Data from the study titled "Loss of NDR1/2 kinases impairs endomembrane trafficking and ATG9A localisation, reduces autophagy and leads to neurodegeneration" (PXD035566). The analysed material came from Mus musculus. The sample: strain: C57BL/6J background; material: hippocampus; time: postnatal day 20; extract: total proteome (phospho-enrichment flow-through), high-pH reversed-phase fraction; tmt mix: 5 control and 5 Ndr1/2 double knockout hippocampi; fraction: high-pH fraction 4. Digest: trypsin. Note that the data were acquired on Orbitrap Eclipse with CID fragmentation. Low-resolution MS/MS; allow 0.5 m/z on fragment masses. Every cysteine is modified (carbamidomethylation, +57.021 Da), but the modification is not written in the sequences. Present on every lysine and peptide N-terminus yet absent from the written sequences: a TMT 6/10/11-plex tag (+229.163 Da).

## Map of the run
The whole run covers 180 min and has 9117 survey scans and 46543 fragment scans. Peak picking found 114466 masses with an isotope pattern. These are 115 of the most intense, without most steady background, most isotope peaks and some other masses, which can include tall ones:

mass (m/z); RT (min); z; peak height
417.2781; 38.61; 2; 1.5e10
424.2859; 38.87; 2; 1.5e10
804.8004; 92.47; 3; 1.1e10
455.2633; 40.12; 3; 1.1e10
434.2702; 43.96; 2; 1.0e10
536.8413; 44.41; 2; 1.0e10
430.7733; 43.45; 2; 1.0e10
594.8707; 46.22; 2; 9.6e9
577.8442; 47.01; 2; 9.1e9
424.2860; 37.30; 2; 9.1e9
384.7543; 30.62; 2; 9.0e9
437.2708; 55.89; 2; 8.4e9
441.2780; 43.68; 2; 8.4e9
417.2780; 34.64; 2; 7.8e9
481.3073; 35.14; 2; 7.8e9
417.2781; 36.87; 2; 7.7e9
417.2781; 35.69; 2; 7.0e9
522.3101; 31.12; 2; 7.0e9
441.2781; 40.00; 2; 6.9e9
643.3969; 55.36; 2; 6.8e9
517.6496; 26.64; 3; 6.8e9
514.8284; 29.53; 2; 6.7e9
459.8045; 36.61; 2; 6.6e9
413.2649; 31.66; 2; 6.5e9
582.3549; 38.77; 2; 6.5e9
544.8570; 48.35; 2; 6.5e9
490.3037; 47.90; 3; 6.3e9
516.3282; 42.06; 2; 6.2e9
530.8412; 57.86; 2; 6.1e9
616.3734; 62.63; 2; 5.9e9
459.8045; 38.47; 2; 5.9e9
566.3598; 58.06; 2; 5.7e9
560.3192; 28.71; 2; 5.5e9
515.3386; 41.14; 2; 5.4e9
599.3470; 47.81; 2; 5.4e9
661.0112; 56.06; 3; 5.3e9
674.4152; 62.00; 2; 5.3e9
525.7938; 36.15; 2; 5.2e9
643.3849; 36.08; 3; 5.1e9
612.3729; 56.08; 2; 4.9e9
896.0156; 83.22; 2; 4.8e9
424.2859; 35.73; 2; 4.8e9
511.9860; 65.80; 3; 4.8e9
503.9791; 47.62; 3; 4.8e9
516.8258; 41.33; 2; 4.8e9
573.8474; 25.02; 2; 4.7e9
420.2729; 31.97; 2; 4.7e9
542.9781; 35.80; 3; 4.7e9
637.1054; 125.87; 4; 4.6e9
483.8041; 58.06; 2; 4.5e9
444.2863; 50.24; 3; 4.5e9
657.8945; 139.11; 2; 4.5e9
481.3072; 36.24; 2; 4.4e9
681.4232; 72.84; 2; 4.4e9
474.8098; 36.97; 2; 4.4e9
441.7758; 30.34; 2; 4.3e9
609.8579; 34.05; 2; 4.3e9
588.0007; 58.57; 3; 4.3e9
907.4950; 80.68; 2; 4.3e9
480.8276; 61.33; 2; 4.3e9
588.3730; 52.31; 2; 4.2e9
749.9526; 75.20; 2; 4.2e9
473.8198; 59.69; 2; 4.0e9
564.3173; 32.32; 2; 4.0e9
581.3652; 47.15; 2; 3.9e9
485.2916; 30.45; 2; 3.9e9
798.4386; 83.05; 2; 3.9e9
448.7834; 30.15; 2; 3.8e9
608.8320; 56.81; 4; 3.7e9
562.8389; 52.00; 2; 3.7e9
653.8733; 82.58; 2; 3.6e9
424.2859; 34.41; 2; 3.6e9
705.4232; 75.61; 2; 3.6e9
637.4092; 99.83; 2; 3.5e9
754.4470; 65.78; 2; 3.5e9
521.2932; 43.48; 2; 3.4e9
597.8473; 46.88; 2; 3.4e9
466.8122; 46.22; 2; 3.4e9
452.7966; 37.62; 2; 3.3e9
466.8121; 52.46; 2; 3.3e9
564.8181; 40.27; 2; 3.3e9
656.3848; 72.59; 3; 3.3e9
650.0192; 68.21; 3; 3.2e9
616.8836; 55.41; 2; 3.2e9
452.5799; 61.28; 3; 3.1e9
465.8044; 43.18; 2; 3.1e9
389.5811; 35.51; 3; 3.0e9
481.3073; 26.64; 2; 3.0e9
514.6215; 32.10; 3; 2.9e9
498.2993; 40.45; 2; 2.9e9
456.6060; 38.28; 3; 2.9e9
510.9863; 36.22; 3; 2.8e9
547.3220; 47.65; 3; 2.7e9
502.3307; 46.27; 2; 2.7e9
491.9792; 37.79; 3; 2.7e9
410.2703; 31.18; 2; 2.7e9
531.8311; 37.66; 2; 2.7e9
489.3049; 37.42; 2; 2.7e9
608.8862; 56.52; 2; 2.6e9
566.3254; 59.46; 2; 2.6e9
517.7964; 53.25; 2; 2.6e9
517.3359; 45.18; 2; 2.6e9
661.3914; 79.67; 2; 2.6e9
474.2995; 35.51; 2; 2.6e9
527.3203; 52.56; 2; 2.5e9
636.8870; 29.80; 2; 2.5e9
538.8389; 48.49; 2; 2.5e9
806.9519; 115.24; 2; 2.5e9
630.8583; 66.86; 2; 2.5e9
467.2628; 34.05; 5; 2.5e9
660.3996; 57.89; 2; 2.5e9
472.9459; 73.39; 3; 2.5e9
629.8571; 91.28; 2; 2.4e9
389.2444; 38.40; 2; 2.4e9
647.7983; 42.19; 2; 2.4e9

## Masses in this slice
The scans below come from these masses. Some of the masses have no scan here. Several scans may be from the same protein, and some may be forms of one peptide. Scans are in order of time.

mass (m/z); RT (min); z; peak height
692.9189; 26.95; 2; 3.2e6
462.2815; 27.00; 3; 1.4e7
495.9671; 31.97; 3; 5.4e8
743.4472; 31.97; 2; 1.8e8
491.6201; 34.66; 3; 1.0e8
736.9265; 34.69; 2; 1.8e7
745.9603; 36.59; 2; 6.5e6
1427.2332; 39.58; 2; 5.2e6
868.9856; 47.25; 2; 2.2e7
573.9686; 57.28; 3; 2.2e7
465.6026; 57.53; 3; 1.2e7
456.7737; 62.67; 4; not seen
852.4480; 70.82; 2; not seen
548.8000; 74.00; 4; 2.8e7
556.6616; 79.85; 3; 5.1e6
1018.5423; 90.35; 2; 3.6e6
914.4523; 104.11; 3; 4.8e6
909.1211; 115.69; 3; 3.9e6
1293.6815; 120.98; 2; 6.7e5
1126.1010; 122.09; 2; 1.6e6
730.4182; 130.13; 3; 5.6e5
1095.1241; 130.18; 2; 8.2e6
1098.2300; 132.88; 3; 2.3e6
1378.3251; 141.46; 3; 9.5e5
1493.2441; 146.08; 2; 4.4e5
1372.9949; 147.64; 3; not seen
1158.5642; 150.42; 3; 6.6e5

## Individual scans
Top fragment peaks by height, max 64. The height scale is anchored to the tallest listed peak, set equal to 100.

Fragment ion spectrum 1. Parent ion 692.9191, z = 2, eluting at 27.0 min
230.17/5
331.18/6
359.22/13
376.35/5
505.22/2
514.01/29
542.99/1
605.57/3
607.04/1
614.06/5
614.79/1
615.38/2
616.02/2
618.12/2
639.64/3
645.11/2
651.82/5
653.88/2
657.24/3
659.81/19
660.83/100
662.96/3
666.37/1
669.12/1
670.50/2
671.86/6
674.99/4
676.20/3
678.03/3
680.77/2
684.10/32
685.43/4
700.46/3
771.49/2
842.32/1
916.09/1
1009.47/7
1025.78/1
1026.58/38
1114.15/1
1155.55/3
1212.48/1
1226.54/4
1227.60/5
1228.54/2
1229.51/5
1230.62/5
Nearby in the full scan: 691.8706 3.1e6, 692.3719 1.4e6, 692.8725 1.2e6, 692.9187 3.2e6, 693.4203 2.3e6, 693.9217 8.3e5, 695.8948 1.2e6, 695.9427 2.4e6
Peptide: EPSAAPARK
ID confidence: confident, 98%
From: Inverted formin-2 (Inf2, Q0GNC1)
Peak annotations:
y1 +K 376.35
y4 +PAR 700.46
y8 1026.58
y8(2+) 514.01
b1 +E 359.22
b5 685.43
b8 +PAR 1009.47
a1 331.18
parent-18(2+) 684.10

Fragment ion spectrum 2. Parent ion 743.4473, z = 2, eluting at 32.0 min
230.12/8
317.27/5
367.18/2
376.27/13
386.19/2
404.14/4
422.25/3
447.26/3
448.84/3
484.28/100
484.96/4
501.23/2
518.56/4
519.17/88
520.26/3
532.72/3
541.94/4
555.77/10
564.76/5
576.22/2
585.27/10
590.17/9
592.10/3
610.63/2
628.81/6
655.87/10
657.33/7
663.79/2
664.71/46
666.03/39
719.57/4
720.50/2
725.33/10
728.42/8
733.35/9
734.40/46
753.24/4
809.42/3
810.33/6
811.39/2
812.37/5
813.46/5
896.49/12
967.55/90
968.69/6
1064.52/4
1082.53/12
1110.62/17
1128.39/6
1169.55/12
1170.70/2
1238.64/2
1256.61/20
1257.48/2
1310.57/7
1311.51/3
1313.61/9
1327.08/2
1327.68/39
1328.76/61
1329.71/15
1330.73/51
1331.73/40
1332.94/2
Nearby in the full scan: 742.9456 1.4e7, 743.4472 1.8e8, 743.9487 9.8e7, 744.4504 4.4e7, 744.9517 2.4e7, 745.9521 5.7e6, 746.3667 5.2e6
Peptide: SSDAYKK
ID confidence: confident, 99%
From: Synaptosomal-associated protein 25 (Snap25, P60879)
Peak annotations:
y1 +K 376.27
y2 +K 733.35
y3 +Y 896.49
y4 +A 967.55
y4(2+) 484.28
y5 +D 1082.53
y5(2+) 541.94
y6 +S 1169.55
y6(2+) 585.27
b2 +SS 404.14
b3 +D 519.17
b4 +A 590.17
b5 +Y 753.24
b6 +K 1110.62
b6(2+) 555.77
y5-18 1064.52
y5-18(2+) 532.72
b2-18 386.19
b3-18 501.23
a5 725.33
parent-18(2+) 734.40
b3 isotope 520.26
y4 isotope 968.69
y6 isotope 1170.70

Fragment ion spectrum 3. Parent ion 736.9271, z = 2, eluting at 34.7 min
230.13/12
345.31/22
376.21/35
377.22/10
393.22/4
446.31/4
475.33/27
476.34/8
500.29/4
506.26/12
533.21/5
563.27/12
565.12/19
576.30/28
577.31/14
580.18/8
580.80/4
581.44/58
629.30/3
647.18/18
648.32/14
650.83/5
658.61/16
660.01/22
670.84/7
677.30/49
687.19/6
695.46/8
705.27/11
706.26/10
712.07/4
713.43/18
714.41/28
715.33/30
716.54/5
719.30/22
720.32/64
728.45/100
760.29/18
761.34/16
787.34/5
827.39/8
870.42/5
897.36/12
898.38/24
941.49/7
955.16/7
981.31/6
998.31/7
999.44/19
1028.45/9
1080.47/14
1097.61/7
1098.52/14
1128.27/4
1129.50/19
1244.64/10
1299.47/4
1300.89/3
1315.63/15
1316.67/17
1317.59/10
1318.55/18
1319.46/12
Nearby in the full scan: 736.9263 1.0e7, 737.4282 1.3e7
Peptide: DTSNLHTVK
ID confidence: confident, 99%
From: Neurexin-1 (Nrxn1, Q9CS84)
Peak annotations:
y1 +K 376.21
y2 +V 475.33
y3 +T 576.30
y4 +H 713.43
b2 +DT 446.31
b3 +S 533.21
b4 +N 647.18
b5 +L 760.29
b6 +H 897.36
b7 +T 998.31
b8 +V 1097.61
y4-18 695.46
b4-18 629.30
b7-17 981.31
b8-17 1080.47
y1 isotope 377.22
y2 isotope 476.34
y3 isotope 577.31

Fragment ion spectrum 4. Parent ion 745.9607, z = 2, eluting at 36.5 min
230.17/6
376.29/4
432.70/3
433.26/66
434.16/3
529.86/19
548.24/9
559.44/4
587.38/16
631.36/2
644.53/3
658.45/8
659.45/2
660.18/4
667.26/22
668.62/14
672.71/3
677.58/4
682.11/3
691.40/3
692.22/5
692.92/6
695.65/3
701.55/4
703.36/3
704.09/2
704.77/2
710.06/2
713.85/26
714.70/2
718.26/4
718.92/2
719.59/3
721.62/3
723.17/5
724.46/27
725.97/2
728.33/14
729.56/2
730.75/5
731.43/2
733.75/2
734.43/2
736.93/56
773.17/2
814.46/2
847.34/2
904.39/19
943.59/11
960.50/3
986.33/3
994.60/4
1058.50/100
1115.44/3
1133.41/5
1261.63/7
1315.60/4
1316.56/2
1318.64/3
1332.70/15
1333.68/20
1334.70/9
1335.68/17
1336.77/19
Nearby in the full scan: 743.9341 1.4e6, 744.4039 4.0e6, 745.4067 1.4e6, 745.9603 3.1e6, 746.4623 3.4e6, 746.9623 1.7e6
Peptide: KGGLEDGK
ID confidence: confident, 99%
From: Disks large-associated protein 4 (Dlgap4, B1AZP2)
Peak annotations:
y1 +K 376.29
y2 +G 433.26
y3 +D 548.24
y6 +GLE 847.34
y7 +G 904.39
b1 +K 587.38
b2 +G 644.53
b3 +G 701.55
b4 +L 814.46
b5 +E 943.59
b6 +D 1058.50
b6(2+) 529.86
b7 +G 1115.44
a1 559.44
parent-18(2+) 736.93
y2 isotope 434.16

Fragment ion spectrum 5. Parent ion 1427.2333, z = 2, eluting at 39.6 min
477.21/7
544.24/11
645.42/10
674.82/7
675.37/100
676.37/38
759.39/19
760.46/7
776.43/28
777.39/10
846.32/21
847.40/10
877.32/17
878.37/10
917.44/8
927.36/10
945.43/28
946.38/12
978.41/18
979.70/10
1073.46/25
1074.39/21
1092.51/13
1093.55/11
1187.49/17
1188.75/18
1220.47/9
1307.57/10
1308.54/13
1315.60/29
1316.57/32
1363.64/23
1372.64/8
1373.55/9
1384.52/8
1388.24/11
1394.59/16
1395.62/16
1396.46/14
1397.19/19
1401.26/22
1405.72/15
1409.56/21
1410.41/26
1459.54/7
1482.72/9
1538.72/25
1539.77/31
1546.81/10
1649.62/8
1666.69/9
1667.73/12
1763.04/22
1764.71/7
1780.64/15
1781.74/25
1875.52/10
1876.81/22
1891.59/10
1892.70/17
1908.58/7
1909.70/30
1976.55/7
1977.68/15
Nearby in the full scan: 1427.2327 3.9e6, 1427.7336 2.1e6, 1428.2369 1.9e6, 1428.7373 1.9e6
Peptide: SVQTNSVQNQGSSSQNTTTPTTK
ID confidence: confident, 99%
From: Inverted formin-2 (Inf2, Q0GNC1)
Peak annotations:
y2 +TK 477.21
y4 +PT 675.37
y5 +T 776.43
y6 +T 877.32
y7 +T 978.41
y8 +N 1092.51
y9 +Q 1220.47
y10 +S 1307.57
y11 +S 1394.59
y13 +GS 1538.72
y14 +Q 1666.69
b3 +SVQ 544.24
b4 +T 645.42
b5 +N 759.39
b6 +S 846.32
b7 +V 945.43
b8 +Q 1073.46
b9 +N 1187.49
b10 +Q 1315.60
b11 +G 1372.64
b12 +S 1459.54
b13 +S 1546.81
b7-18 927.36
a7 917.44
y4 isotope 676.37
b5 isotope 760.46
y5 isotope 777.39
b6 isotope 847.40
y6 isotope 878.37
b7 isotope 946.38
b8 isotope 1074.39
y8 isotope 1093.55
y11 isotope 1395.62

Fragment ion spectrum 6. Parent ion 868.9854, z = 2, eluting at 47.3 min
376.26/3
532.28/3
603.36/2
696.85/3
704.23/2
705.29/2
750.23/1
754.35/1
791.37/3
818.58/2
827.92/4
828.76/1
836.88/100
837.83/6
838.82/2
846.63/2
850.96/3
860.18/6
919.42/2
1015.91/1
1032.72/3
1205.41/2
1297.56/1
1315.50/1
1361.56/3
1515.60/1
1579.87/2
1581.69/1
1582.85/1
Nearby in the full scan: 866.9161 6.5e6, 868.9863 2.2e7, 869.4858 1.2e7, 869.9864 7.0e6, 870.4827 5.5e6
Peptide: QM(ox)AEIQSTAGVK
ID confidence: probable, 90%
From: Neurexin-1 (Nrxn1, Q9CS84)
Peak annotations:
y1 +K 376.26
y3 +GV 532.28
y4 +A 603.36
y6 +ST 791.37
y8 +IQ 1032.72
b4 705.29
parent-18(2+) 860.18

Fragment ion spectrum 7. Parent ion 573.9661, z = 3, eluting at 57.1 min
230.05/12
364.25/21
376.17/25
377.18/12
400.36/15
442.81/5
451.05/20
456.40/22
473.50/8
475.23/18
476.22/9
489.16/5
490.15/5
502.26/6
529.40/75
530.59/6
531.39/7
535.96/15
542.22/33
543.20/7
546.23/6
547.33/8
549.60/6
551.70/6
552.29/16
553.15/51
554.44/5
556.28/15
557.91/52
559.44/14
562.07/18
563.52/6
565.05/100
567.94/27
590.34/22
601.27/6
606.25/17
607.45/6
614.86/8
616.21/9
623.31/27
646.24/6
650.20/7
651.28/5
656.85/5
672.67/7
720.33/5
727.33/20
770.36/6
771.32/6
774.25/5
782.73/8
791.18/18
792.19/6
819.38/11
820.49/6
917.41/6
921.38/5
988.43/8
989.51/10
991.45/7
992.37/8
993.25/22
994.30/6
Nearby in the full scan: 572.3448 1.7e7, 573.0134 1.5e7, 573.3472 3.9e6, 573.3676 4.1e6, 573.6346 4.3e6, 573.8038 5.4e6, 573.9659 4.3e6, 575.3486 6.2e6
Peptide: FNDNAW(ox)HDVK
ID confidence: probable, 90%
From: Neurexin-1 (Nrxn1, Q9CS84) (or a close relative)
Peak annotations:
y1 +K 376.17
y2 +V 475.23
y3 +D 590.34
y4 +H 727.33
y4(2+) 364.25
y7(2+) +NAW(ox) 557.91
b3 +FND 606.25
b4 +N 720.33
b5 +A 791.18
b6 +W(ox) 993.25
b8(2+) +HD 623.31
y5-18(2+) 456.40
b5-17 774.25
parent-18(3+) 567.94
b3 isotope 607.45
b5 isotope 792.19
b6 isotope 994.30

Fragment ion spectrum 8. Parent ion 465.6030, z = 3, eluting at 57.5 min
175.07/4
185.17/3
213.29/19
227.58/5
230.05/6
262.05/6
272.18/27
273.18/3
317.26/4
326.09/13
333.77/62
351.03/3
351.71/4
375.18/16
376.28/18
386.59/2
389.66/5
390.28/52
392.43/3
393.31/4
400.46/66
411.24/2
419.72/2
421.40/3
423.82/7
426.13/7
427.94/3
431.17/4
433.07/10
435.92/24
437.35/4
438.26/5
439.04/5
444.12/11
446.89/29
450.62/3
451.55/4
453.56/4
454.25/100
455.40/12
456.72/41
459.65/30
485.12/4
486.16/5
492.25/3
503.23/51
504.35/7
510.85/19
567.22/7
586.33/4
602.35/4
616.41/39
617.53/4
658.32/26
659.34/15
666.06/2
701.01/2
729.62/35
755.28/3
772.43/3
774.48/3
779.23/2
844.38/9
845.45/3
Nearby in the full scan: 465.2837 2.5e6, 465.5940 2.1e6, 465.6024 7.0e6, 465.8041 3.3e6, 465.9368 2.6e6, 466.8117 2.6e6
Peptide: SHPDLLQLSR
ID confidence: confident, 99%
From: Inverted formin-2 (Inf2, Q0GNC1)
Peak annotations:
y1 +R 175.07
y2 +S 262.05
y3 +L 375.18
y4 +Q 503.23
y5 +L 616.41
y6 +L 729.62
y7 +D 844.38
b1 +S 317.26
b2 +H 454.25
b4(2+) +PD 333.77
b5(2+) +L 390.28
b6(2+) +L 446.89
b7(2+) +Q 510.85
parent-18(3+) 459.65
b2 isotope 455.40
y4 isotope 504.35
y5 isotope 617.53
y7 isotope 845.45

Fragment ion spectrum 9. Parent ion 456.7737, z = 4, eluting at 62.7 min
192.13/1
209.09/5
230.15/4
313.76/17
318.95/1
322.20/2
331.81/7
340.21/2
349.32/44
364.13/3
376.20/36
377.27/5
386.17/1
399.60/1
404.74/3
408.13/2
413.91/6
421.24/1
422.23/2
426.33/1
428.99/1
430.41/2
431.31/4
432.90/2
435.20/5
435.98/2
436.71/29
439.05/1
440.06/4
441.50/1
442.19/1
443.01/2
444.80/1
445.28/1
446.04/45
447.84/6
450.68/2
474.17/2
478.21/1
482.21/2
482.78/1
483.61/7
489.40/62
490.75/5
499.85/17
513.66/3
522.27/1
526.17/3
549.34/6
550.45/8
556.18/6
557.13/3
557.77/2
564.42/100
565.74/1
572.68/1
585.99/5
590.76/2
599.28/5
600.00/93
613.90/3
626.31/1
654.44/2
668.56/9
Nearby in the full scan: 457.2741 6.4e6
Peptide: RLVEAAEEAHLK
ID confidence: confident, 99%
From: Voltage-dependent calcium channel subunit alpha-2/delta-3 (Cacna2d3, Q9Z1L5)
Peak annotations:
y1 +K 376.20
y2 +L 489.40
y4(2+) +AH 349.32
y8(2+) 549.34
y9(2+) +E 613.90
b7(2+) 499.85
b8(2+) +E 564.42
b9(2+) +A 600.00
b10(2+) +H 668.56
b10(3+) 446.04
y10-18(3+) 436.71
y1 isotope 377.27

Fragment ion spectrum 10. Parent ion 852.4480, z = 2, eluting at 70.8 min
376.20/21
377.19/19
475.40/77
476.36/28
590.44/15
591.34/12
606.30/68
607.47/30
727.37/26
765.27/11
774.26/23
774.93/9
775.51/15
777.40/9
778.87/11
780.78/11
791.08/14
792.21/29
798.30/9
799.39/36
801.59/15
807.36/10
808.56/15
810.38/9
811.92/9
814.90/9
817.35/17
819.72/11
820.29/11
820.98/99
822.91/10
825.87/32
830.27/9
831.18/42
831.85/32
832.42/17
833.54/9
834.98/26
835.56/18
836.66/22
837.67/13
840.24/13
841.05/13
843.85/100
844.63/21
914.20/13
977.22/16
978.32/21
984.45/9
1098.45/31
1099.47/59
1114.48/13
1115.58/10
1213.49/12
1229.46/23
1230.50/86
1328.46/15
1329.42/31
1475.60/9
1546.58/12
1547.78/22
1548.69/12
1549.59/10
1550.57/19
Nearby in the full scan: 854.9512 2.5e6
Compared with scan 7, this peptide measures about 16.00 Da lighter. The peaks in common include scan 7's b3, y1, y2, y3 and y4.
Peptide: FNDNAWHDVK
ID confidence: confident, 99%
From: Neurexin-1 (Nrxn1, Q9CS84) (or a close relative)
Peak annotations:
y1 +K 376.20
y2 +V 475.40
y3 +D 590.44
y4 +H 727.37
y6 +AW 984.45
y7 +N 1098.45
y8 +D 1213.49
b1 +F 377.19
b3 +ND 606.30
b7 1114.48
b8 +D 1229.46
b9 +V 1328.46
b5-17 774.26
parent-18(2+) 843.85
y2 isotope 476.36
b3 isotope 607.47
b7 isotope 1115.58

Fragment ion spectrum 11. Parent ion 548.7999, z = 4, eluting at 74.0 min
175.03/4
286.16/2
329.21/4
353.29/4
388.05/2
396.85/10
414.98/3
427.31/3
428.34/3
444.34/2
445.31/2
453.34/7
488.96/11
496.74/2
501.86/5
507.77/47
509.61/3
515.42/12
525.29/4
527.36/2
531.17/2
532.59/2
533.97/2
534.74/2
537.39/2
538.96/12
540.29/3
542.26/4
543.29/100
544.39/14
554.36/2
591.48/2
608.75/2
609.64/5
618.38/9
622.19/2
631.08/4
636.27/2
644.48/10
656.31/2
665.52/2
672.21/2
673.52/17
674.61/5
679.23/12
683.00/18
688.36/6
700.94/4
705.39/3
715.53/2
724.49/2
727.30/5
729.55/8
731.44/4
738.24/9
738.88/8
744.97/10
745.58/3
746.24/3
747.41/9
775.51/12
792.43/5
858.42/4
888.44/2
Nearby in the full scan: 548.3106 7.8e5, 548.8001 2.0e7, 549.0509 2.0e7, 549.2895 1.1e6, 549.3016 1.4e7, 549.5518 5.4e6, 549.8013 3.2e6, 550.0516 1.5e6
Peptide: VVDEREQMAISGGFIRR
ID confidence: confident, 99%
From: Synaptosomal-associated protein 25 (Snap25, P60879)
Peak annotations:
y1 +R 175.03
y3 +IR 444.34
y6 +GGF 705.39
y7 +S 792.43
y7(2+) 396.85
y8(2+) +I 453.34
y9(2+) +A 488.96
y11(2+) +QM 618.38
y12(2+) +E 683.00
y13(3+) +R 507.77
b1 +V 329.21
b3 +VD 543.29
b9(2+) 644.48
b10(2+) +I 700.94
b16(3+) 673.52
y3-17 427.31
y6-17 688.36
y7-17 775.51
b3-18 525.29
a3 515.42
b3 isotope 544.39

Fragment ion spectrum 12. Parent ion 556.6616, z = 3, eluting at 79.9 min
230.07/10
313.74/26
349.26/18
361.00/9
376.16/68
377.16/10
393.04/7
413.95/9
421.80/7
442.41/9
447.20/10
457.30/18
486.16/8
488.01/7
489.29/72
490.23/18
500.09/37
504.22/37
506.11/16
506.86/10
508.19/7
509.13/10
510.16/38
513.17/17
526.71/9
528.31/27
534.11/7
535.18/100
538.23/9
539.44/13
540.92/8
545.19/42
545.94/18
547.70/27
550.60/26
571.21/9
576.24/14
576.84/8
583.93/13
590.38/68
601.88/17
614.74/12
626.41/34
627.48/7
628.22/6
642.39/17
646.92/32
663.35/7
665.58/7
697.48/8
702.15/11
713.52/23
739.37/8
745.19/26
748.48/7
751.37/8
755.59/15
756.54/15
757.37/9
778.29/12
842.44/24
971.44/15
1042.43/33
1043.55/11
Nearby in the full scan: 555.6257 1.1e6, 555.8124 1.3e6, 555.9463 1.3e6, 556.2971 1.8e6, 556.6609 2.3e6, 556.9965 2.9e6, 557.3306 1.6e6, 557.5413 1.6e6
Against scan 9, this peptide measures about 156.10 Da lighter. Shared peaks include that scan's y1, y2 and y4(2+). Shifted by that mass, divided by the ion's charge: that scan's b7(2+) to 421.80 (b6(2+) here), b8(2+) to 486.16 (b7(2+) here), b10(2+) to 590.38 (b9(2+) here).
Peptide: LVEAAEEAHLK
ID confidence: confident, 99%
From: Voltage-dependent calcium channel subunit alpha-2/delta-3 (Cacna2d3, Q9Z1L5)
Peak annotations:
y1 +K 376.16
y2 +L 489.29
y3 +H 626.41
y4 +A 697.48
y4(2+) 349.26
y5(2+) +E 413.95
y10(2+) 663.35
b3 +LVE 571.21
b4 +A 642.39
b5 +A 713.52
b6 +E 842.44
b6(2+) 421.80
b7 +E 971.44
b7(2+) 486.16
b8 +A 1042.43
b9(2+) +H 590.38
b10(2+) +L 646.92
parent-18(3+) 550.60
y1 isotope 377.16
y2 isotope 490.23
y3 isotope 627.48
b8 isotope 1043.55

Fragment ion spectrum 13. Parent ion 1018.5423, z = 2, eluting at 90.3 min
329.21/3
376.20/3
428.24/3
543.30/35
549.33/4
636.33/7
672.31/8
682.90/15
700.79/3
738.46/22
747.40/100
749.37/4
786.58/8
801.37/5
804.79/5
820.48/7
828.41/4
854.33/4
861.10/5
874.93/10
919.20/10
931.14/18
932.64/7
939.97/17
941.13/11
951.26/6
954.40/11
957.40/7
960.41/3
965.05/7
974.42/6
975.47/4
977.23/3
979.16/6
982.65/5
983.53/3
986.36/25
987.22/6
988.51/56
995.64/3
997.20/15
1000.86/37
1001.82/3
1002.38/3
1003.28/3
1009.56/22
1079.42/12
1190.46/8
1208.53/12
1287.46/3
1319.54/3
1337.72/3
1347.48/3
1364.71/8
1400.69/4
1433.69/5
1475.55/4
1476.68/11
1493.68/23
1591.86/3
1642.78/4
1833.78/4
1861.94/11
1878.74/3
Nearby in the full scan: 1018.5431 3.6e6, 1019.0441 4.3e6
Compared with scan 11, the neutral mass is about 156.10 Da lighter. Recurring here: that scan's b1, b3 and b10(2+). Moved by the same mass: scan 11's y6 to 549.33 (y5 here), y7 to 636.33 (y6 here).
Peptide: VVDEREQMAISGGFIR
ID confidence: confident, 99%
From: Synaptosomal-associated protein 25 (Snap25, P60879)
Peak annotations:
y5 549.33
y6 +S 636.33
y7 +I 749.37
y8 +A 820.48
y10 +QM 1079.42
y11 +E 1208.53
y12 +R 1364.71
y12(2+) 682.90
y13 +E 1493.68
y13(2+) 747.40
y14(2+) +D 804.79
y15(2+) +V 854.33
b1 +V 329.21
b2 +V 428.24
b3 +D 543.30
b4 +E 672.31
b5 +R 828.41
b6 +E 957.40
b9 +QMA 1287.46
b10 +I 1400.69
b10(2+) 700.79
b13(2+) +SGG 801.37
b14(2+) +F 874.93
b15 +I 1861.94
y11-18 1190.46
y13-17 1476.68
y13-18(2+) 738.46
parent-18(2+) 1009.56

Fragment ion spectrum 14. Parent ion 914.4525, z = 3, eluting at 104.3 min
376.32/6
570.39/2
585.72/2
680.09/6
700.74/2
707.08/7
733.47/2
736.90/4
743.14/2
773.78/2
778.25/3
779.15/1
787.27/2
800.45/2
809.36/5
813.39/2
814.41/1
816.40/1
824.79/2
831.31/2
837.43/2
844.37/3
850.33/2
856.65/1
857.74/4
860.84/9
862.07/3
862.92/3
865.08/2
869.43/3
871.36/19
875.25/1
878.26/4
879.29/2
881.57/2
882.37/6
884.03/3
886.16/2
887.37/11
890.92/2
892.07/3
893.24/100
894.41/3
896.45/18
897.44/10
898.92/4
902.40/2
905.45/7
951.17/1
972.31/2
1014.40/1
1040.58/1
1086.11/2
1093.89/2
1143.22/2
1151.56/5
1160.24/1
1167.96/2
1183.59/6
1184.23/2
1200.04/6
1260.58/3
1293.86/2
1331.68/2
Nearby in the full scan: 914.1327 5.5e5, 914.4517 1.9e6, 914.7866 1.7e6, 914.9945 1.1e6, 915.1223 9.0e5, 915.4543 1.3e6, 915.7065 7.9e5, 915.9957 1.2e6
Peptide: LLQAETERLEGWCCQM(ox)DK
ID confidence: probable, 90%
From: Disks large-associated protein 4 (Dlgap4, B1AZP2)
Peak annotations:
y1 +K 376.32
y17(2+) 1200.04
b10(2+) 707.08
b17(2+) 1183.59

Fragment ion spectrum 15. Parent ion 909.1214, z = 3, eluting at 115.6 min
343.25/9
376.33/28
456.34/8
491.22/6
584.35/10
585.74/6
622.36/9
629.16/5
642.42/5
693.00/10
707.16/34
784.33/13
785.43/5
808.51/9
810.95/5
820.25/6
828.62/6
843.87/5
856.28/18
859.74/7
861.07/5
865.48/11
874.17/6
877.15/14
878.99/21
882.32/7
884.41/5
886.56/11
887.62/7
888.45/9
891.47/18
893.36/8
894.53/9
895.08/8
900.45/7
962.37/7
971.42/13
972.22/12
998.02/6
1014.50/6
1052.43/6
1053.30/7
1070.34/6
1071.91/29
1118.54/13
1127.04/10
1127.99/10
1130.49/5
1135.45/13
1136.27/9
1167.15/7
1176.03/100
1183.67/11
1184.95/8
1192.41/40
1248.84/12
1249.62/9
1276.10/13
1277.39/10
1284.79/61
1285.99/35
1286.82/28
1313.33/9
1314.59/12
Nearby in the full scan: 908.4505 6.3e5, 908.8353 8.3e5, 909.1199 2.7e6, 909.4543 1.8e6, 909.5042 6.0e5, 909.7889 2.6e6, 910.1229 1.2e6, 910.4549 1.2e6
Relative to scan 14, this peptide measures about 15.99 Da lighter. Shared peaks include that scan's b10(2+) and y1. Shifted by that mass, divided by the ion's charge: that scan's b17(2+) to 1176.03, y17(2+) to 1192.41.
Peptide: LLQAETERLEGWCCQMDK
ID confidence: confident, 99%
From: Disks large-associated protein 4 (Dlgap4, B1AZP2)
Peak annotations:
y1 +K 376.33
y2 +D 491.22
y3 +M 622.36
y6 +CCQ 1070.34
y8 +GW 1313.33
y11(2+) +RLE 856.28
y13(2+) +TE 971.42
y15(2+) +AE 1071.91
y16(2+) +Q 1135.45
y17(2+) +L 1192.41
b1 +L 343.25
b2 +L 456.34
b3 +Q 584.35
b5 +AE 784.33
b7 +TE 1014.50
b8(2+) +R 585.74
b10(2+) +LE 707.16
b12(2+) +GW 828.62
b17(2+) 1176.03
y5-17 893.36
b5 isotope 785.43

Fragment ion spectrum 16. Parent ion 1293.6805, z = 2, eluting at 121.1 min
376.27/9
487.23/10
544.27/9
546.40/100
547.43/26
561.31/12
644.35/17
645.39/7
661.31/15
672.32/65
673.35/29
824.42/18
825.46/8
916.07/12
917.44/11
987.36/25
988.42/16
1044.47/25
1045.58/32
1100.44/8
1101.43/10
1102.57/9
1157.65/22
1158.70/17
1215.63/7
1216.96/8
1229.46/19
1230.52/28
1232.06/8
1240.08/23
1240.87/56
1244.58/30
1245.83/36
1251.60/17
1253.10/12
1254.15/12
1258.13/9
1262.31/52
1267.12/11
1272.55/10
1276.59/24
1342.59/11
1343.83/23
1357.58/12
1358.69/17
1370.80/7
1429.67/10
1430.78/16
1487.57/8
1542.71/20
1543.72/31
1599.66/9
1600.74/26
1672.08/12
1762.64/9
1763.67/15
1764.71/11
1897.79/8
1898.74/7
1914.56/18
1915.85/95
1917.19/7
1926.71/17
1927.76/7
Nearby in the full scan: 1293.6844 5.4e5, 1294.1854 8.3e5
Peptide: EQGQPFQGQLSGLYYN(deam)GLK
ID confidence: probable, 95%
From: Neurexin-1 (Nrxn1, Q9CS84)
Peak annotations:
y1 +K 376.27
y3 +GL 546.40
y4 +N(deam) 661.31
y5 +Y 824.42
y6 +Y 987.36
y7 +L 1100.44
y8 +G 1157.65
y9 +S 1244.58
y10 +L 1357.58
y12 +GQ 1542.71
b2 +EQ 487.23
b3 +G 544.27
b4 +Q 672.32
b7 +PFQ 1044.47
b8 +G 1101.43
b9 +Q 1229.46
b10 +L 1342.59
b11 +S 1429.67
b13 +GL 1599.66
b14 +Y 1762.64
a4 or y4-17 644.35
y3 isotope 547.43
b4 isotope 673.35
y5 isotope 825.46
y6 isotope 988.42
b8 isotope 1102.57
y8 isotope 1158.70

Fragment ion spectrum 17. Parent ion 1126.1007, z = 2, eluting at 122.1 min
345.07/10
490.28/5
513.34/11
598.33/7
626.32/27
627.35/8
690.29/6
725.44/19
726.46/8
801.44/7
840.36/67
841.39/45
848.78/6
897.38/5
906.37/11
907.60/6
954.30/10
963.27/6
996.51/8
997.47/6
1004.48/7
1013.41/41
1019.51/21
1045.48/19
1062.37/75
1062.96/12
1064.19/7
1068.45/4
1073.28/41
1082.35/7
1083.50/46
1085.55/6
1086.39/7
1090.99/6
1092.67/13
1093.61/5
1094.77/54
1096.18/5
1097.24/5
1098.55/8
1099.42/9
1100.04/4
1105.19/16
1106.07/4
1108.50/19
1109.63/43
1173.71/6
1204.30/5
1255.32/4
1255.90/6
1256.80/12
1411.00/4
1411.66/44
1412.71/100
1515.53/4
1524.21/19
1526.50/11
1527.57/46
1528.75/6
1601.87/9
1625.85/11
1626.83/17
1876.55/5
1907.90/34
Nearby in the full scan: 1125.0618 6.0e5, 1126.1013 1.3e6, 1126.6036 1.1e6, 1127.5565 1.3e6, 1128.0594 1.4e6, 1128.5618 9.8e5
Peptide: DPAIVN(deam)GVYWSESLNK
ID confidence: confident, 98%
From: Voltage-dependent calcium channel subunit alpha-2/delta-3 (Cacna2d3, Q9Z1L5)
Peak annotations:
y2 +NK 490.28
y4 +SL 690.29
y6 +SE 906.37
y7 +W 1092.67
y10 +GVY 1411.66
y11 +N(deam) 1526.50
y12 +V 1625.85
y15(2+) +PAI 954.30
b1 +D 345.07
b3 +PA 513.34
b4 +I 626.32
b5 +V 725.44
b6 +N(deam) 840.36
b7 +G 897.38
b8 +V 996.51
y5-18 801.44
a4 598.33
b4 isotope 627.35
b5 isotope 726.46
b6 isotope 841.39
b8 isotope 997.47
y7 isotope 1093.61

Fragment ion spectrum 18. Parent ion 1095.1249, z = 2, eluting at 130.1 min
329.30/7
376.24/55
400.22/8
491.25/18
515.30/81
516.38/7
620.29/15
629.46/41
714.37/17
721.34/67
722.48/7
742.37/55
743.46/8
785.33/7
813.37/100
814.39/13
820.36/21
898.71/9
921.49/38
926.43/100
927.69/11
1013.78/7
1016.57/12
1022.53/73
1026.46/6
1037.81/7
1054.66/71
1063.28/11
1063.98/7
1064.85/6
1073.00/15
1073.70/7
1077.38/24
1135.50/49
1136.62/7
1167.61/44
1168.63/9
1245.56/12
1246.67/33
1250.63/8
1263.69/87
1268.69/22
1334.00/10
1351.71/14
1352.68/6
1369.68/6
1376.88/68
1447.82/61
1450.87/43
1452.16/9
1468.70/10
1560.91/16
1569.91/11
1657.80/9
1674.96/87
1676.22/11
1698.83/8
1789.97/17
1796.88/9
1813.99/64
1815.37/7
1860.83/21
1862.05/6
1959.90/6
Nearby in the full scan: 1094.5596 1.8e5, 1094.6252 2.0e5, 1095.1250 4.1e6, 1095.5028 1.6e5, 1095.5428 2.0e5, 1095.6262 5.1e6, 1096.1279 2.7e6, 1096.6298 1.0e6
Peptide: VADNLAIQLTTVTEDK
ID confidence: confident, 99%
From: Interleukin enhancer-binding factor 3 (Ilf3, Q9Z1X4)
Peak annotations:
y1 +K 376.24
y2 +D 491.25
y3 +E 620.29
y4 +T 721.34
y5 +V 820.36
y6 +T 921.49
y7 +T 1022.53
y8 +L 1135.50
y9 +Q 1263.69
y10 +I 1376.88
y11 +A 1447.82
y12 +L 1560.91
y13 +N 1674.96
y14 +D 1789.97
y15 +A 1860.83
b1 +V 329.30
b2 +A 400.22
b3 +D 515.30
b4 +N 629.46
b5 +L 742.37
b6 +A 813.37
b7 +I 926.43
b8 +Q 1054.66
b9 +L 1167.61
b10 +T 1268.69
b11 +T 1369.68
b12 +V 1468.70
b13 +T 1569.91
b14 +E 1698.83
b15 +D 1813.99
y9-18 1245.56
y9-17 1246.67
y13-17 1657.80
b10-18 1250.63
b11-18 1351.71
b12-18 1450.87
b15-17 1796.88
a5 714.37
a6 785.33
b3 isotope 516.38
y4 isotope 722.48
b5 isotope 743.46
b6 isotope 814.39
y8 isotope 1136.62
b9 isotope 1168.63

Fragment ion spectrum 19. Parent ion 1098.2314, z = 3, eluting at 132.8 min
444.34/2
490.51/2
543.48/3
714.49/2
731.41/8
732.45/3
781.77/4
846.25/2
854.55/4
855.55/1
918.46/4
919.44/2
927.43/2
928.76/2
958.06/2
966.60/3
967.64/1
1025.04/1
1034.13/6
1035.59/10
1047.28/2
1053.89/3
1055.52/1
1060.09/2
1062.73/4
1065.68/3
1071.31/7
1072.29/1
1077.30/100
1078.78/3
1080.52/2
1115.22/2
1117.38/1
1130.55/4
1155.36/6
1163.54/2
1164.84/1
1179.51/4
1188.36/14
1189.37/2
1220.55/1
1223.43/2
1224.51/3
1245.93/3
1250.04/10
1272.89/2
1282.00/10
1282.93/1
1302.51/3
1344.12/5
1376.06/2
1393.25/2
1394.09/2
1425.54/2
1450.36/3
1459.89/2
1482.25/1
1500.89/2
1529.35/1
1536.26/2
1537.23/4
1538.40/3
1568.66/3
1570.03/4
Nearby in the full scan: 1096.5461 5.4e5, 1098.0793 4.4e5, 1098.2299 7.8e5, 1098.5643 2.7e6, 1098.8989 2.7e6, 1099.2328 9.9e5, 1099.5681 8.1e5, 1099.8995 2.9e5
Peptide: TLVM(ox)LDEQGEQLERIEEGMDQINK
ID confidence: confident, 99%
From: Synaptosomal-associated protein 25 (Snap25, P60879)
Peak annotations:
y4 731.41
y14(2+) 966.60
y18(2+) 1188.36
b3 +TLV 543.48
b6 +M(ox)LD 918.46
b16(2+) 1065.68
b20(2+) 1282.00
y4-17 714.49
b23-18(2+) 1450.36
y4 isotope 732.45
b6 isotope 919.44

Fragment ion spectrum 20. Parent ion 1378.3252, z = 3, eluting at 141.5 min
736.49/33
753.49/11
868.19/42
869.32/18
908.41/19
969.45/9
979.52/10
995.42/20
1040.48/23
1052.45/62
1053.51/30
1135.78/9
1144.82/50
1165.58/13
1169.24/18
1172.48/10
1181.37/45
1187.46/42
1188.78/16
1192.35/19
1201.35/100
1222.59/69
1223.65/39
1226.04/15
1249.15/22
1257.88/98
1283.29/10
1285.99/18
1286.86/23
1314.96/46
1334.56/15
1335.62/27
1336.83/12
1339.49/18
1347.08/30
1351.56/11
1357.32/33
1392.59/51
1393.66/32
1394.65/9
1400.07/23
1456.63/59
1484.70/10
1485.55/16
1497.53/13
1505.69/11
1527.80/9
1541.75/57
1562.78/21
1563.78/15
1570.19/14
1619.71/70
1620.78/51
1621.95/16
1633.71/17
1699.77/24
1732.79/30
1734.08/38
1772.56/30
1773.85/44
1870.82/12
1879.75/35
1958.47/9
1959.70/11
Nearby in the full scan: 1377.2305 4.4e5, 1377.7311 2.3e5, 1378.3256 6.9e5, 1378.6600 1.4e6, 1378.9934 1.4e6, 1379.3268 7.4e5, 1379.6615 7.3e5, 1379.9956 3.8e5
Peptide: GHSELDTAFM(ox)YCDGQSENILGGLGLGLGSGDCTVK
ID confidence: confident, 99%
From: Aflatoxin B1 aldehyde reductase member 2 (Akr7a2, Q8CG76)
Peak annotations:
y4 736.49
y6 +GD 908.41
y7 +S 995.42
y8 +G 1052.45
y9 +L 1165.58
y10 +G 1222.59
y11 +L 1335.62
y12 +G 1392.59
y13 +L 1505.69
y14 +G 1562.78
y15 +G 1619.71
y16 +L 1732.79
y22(2+) 1181.37
b6 868.19
b7 +T 969.45
b8 +A 1040.48
b9 +F 1187.46
b10 +M(ox) 1334.56
b11 +Y 1497.53
b13 +CD 1772.56
b15(2+) +GQ 979.52
b18(2+) +SEN 1144.82
b19(2+) +I 1201.35
b20(2+) +L 1257.88
b21(2+) +G 1285.99
b22(2+) +G 1314.96
b25(2+) +LGL 1456.63
b26(2+) +G 1484.70
b28(2+) +LG 1570.19
b31(2+) +SGD 1699.77
b34(2+) +CTV 1879.75
y13(2+) or b5 753.49
y25(2+) or b24(2+) 1400.07
b6 isotope 869.32
y8 isotope 1053.51
y10 isotope 1223.65
y12 isotope 1393.66
y14 isotope 1563.78
y15 isotope 1620.78

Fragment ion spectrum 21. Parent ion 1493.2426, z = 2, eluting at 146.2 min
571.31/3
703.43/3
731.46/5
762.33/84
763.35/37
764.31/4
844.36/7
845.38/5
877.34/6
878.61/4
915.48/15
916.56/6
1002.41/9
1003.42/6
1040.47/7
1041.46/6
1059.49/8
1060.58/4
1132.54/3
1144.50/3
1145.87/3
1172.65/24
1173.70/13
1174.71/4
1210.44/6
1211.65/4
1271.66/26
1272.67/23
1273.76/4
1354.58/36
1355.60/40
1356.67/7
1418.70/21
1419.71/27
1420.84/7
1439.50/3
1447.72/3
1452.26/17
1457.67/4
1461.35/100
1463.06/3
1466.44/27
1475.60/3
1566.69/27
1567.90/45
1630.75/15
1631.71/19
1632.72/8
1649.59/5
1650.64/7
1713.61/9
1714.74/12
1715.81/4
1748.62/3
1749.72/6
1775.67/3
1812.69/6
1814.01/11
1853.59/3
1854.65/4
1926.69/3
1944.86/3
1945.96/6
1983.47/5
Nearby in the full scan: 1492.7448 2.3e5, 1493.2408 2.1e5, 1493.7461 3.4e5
Peptide: VLECLASGIVM(ox)PDGSGIYDPCEK as its M+1 isotope
ID confidence: confident, 99%
From: Interleukin enhancer-binding factor 3 (Ilf3, Q9Z1X4)
Peak annotations:
y4 762.33
y5 +D 877.34
y6 +Y 1040.47
y8 +GI 1210.44
y10 +GS 1354.58
y12 +PD 1566.69
y13 +M(ox) 1713.61
y14 +V 1812.69
b3 +VLE 571.31
b4 +C 731.46
b5 +L 844.36
b6 +A 915.48
b7 +S 1002.41
b8 +G 1059.49
b9 +I 1172.65
b10 +V 1271.66
b11 +M(ox) 1418.70
b13 +PD 1630.75
b17 1944.86
a4 703.43
a9 1144.50
y4 isotope 763.35
b5 isotope 845.38
b6 isotope 916.56
b7 isotope 1003.42
b8 isotope 1060.58
b9 isotope 1173.70
b10 isotope 1272.67

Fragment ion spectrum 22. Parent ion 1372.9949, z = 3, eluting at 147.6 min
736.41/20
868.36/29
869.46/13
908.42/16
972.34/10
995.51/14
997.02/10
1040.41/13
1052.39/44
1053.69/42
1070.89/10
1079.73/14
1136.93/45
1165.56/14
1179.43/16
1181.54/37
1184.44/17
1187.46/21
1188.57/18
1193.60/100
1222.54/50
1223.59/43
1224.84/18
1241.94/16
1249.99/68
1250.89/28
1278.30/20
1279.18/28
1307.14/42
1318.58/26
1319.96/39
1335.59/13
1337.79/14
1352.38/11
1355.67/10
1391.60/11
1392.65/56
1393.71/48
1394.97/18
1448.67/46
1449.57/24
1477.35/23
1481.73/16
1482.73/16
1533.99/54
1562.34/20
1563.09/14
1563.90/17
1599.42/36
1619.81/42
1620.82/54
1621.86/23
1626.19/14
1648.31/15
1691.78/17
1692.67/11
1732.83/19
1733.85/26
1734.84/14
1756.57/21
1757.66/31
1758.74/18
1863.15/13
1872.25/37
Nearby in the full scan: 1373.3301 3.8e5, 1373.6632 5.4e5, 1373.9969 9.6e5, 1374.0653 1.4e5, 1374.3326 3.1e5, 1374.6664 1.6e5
Compared with scan 20, this peptide measures about 15.99 Da lighter. The peaks in common include that scan's y8, y9, y10, y11, y12, y15, y16 and y22(2+). Moved by the same mass, divided by the ion's charge: scan 20's b11 to 1481.73, b13 to 1756.57, b18(2+) to 1136.93, b20(2+) to 1249.99, b21(2+) to 1278.30.
Peptide: GHSELDTAFMYCDGQSENILGGLGLGLGSGDCTVK
ID confidence: confident, 99%
From: Aflatoxin B1 aldehyde reductase member 2 (Akr7a2, Q8CG76)
Peak annotations:
y4 736.41
y6 +GD 908.42
y7 +S 995.51
y8 +G 1052.39
y9 +L 1165.56
y10 +G 1222.54
y11 +L 1335.59
y12 +G 1392.65
y15 +GGL 1619.81
y16 +L 1732.83
y22(2+) 1181.54
b6 868.36
b8 +TA 1040.41
b9 +F 1187.46
b11 +MY 1481.73
b13 +CD 1756.57
b18(2+) 1136.93
b20(2+) +IL 1249.99
b21(2+) +G 1278.30
b25(2+) 1448.67
b31(2+) 1691.78
b17-17(2+) or b17-18(2+) 1070.89
b17(2+) or y20-18(2+) 1079.73
b19-17(2+) or b19-18(2+) 1184.44
b10 or y24(2+) 1318.58
b6 isotope 869.46
b9 isotope 1188.57
y10 isotope 1223.59
y12 isotope 1393.71
b11 isotope 1482.73

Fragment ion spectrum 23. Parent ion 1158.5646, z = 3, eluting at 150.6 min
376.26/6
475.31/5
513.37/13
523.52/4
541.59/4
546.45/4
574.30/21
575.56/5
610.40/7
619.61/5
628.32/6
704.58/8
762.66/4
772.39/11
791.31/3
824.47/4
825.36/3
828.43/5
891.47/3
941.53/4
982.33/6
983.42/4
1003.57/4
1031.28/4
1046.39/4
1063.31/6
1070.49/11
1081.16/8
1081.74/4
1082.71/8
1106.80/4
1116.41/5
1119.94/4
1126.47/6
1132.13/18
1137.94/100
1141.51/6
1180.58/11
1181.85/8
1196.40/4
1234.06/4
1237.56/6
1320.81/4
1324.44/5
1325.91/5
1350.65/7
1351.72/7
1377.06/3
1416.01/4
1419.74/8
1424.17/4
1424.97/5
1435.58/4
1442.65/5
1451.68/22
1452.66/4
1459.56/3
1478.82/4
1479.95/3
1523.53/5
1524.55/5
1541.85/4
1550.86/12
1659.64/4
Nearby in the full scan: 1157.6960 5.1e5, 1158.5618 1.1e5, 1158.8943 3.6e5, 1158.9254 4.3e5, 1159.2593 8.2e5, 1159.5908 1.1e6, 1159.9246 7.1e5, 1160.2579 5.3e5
Peptide: GSEYFCYDLSQNPIQSSSDEITLSFK
ID confidence: probable, 90%
From: Neurexin-1 (Nrxn1, Q9CS84)
Peak annotations:
y1 +K 376.26
y2 +F 523.52
y3 +S 610.40
y5 +TL 824.47
y8 +DEI 1181.85
y11 +SSS 1442.65
y24(2+) 1550.86
b10 1451.68
b18-18(2+) 1137.94
a3 475.31
b10 isotope 1452.66

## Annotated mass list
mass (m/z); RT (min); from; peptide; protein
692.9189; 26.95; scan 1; EPSAAPARK; Inf2
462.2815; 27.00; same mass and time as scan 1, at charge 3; EPSAAPARK; Inf2
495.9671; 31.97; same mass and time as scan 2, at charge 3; SSDAYKK; Snap25
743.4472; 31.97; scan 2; SSDAYKK; Snap25
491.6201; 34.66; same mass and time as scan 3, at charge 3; DTSNLHTVK; Nrxn1
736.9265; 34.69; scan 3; DTSNLHTVK; Nrxn1
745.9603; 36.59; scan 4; KGGLEDGK; Dlgap4
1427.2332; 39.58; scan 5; SVQTNSVQNQGSSSQNTTTPTTK; Inf2
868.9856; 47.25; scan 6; QM(ox)AEIQSTAGVK; Nrxn1
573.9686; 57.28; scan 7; FNDNAW(ox)HDVK; Nrxn1 (or a close relative)
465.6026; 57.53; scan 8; SHPDLLQLSR; Inf2
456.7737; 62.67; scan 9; RLVEAAEEAHLK; Cacna2d3
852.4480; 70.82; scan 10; FNDNAWHDVK; Nrxn1 (or a close relative)
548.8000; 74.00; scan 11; VVDEREQMAISGGFIRR; Snap25
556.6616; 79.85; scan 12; LVEAAEEAHLK; Cacna2d3
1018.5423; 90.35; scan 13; VVDEREQMAISGGFIR; Snap25
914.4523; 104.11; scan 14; LLQAETERLEGWCCQM(ox)DK; Dlgap4
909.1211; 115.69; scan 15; LLQAETERLEGWCCQMDK; Dlgap4
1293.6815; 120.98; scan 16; EQGQPFQGQLSGLYYN(deam)GLK; Nrxn1
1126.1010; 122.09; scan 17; DPAIVN(deam)GVYWSESLNK; Cacna2d3
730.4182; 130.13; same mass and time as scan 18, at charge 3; VADNLAIQLTTVTEDK; Ilf3
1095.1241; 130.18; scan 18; VADNLAIQLTTVTEDK; Ilf3
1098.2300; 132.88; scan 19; TLVM(ox)LDEQGEQLERIEEGMDQINK; Snap25
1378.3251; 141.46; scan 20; GHSELDTAFM(ox)YCDGQSENILGGLGLGLGSGDCTVK; Akr7a2
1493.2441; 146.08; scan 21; VLECLASGIVM(ox)PDGSGIYDPCEK as its M+1 isotope; Ilf3
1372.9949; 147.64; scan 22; GHSELDTAFMYCDGQSENILGGLGLGLGSGDCTVK; Akr7a2
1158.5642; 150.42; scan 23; GSEYFCYDLSQNPIQSSSDEITLSFK; Nrxn1

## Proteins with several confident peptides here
- Scans 1, 5 and 8: 3 peptides of Inverted formin-2 (Inf2, Q0GNC1). These scans cover residues 359-381, 650-658 and 844-853 of its 1273 residues.
- Scans 2, 11, 13 and 19: 4 peptides of Synaptosomal-associated protein 25 (Snap25, P60879). These scans cover residues 46-69, 97-103 and 120-136 of its 206 residues.
- Scans 3, 6, 7, 10, 16 and 23: 5 peptides of Neurexin-1 (Nrxn1, Q9CS84). These scans cover residues 288-313, 362-371, 665-676, 1003-1011 and 1295-1313 of its 1514 residues. 1 of the peptides could also come from a close relative.
- Scans 4, 14 and 15: 2 peptides of Disks large-associated protein 4 (Dlgap4, B1AZP2). These scans cover residues 171-178 and 810-827 of its 992 residues.
- Scans 9, 12 and 17: 3 peptides of Voltage-dependent calcium channel subunit alpha-2/delta-3 (Cacna2d3, Q9Z1L5). These scans cover residues 108-119 and 182-197 of its 1091 residues.
- Scans 18 and 21: 2 peptides of Interleukin enhancer-binding factor 3 (Ilf3, Q9Z1X4). These scans cover residues 128-143 and 275-297 of its 898 residues.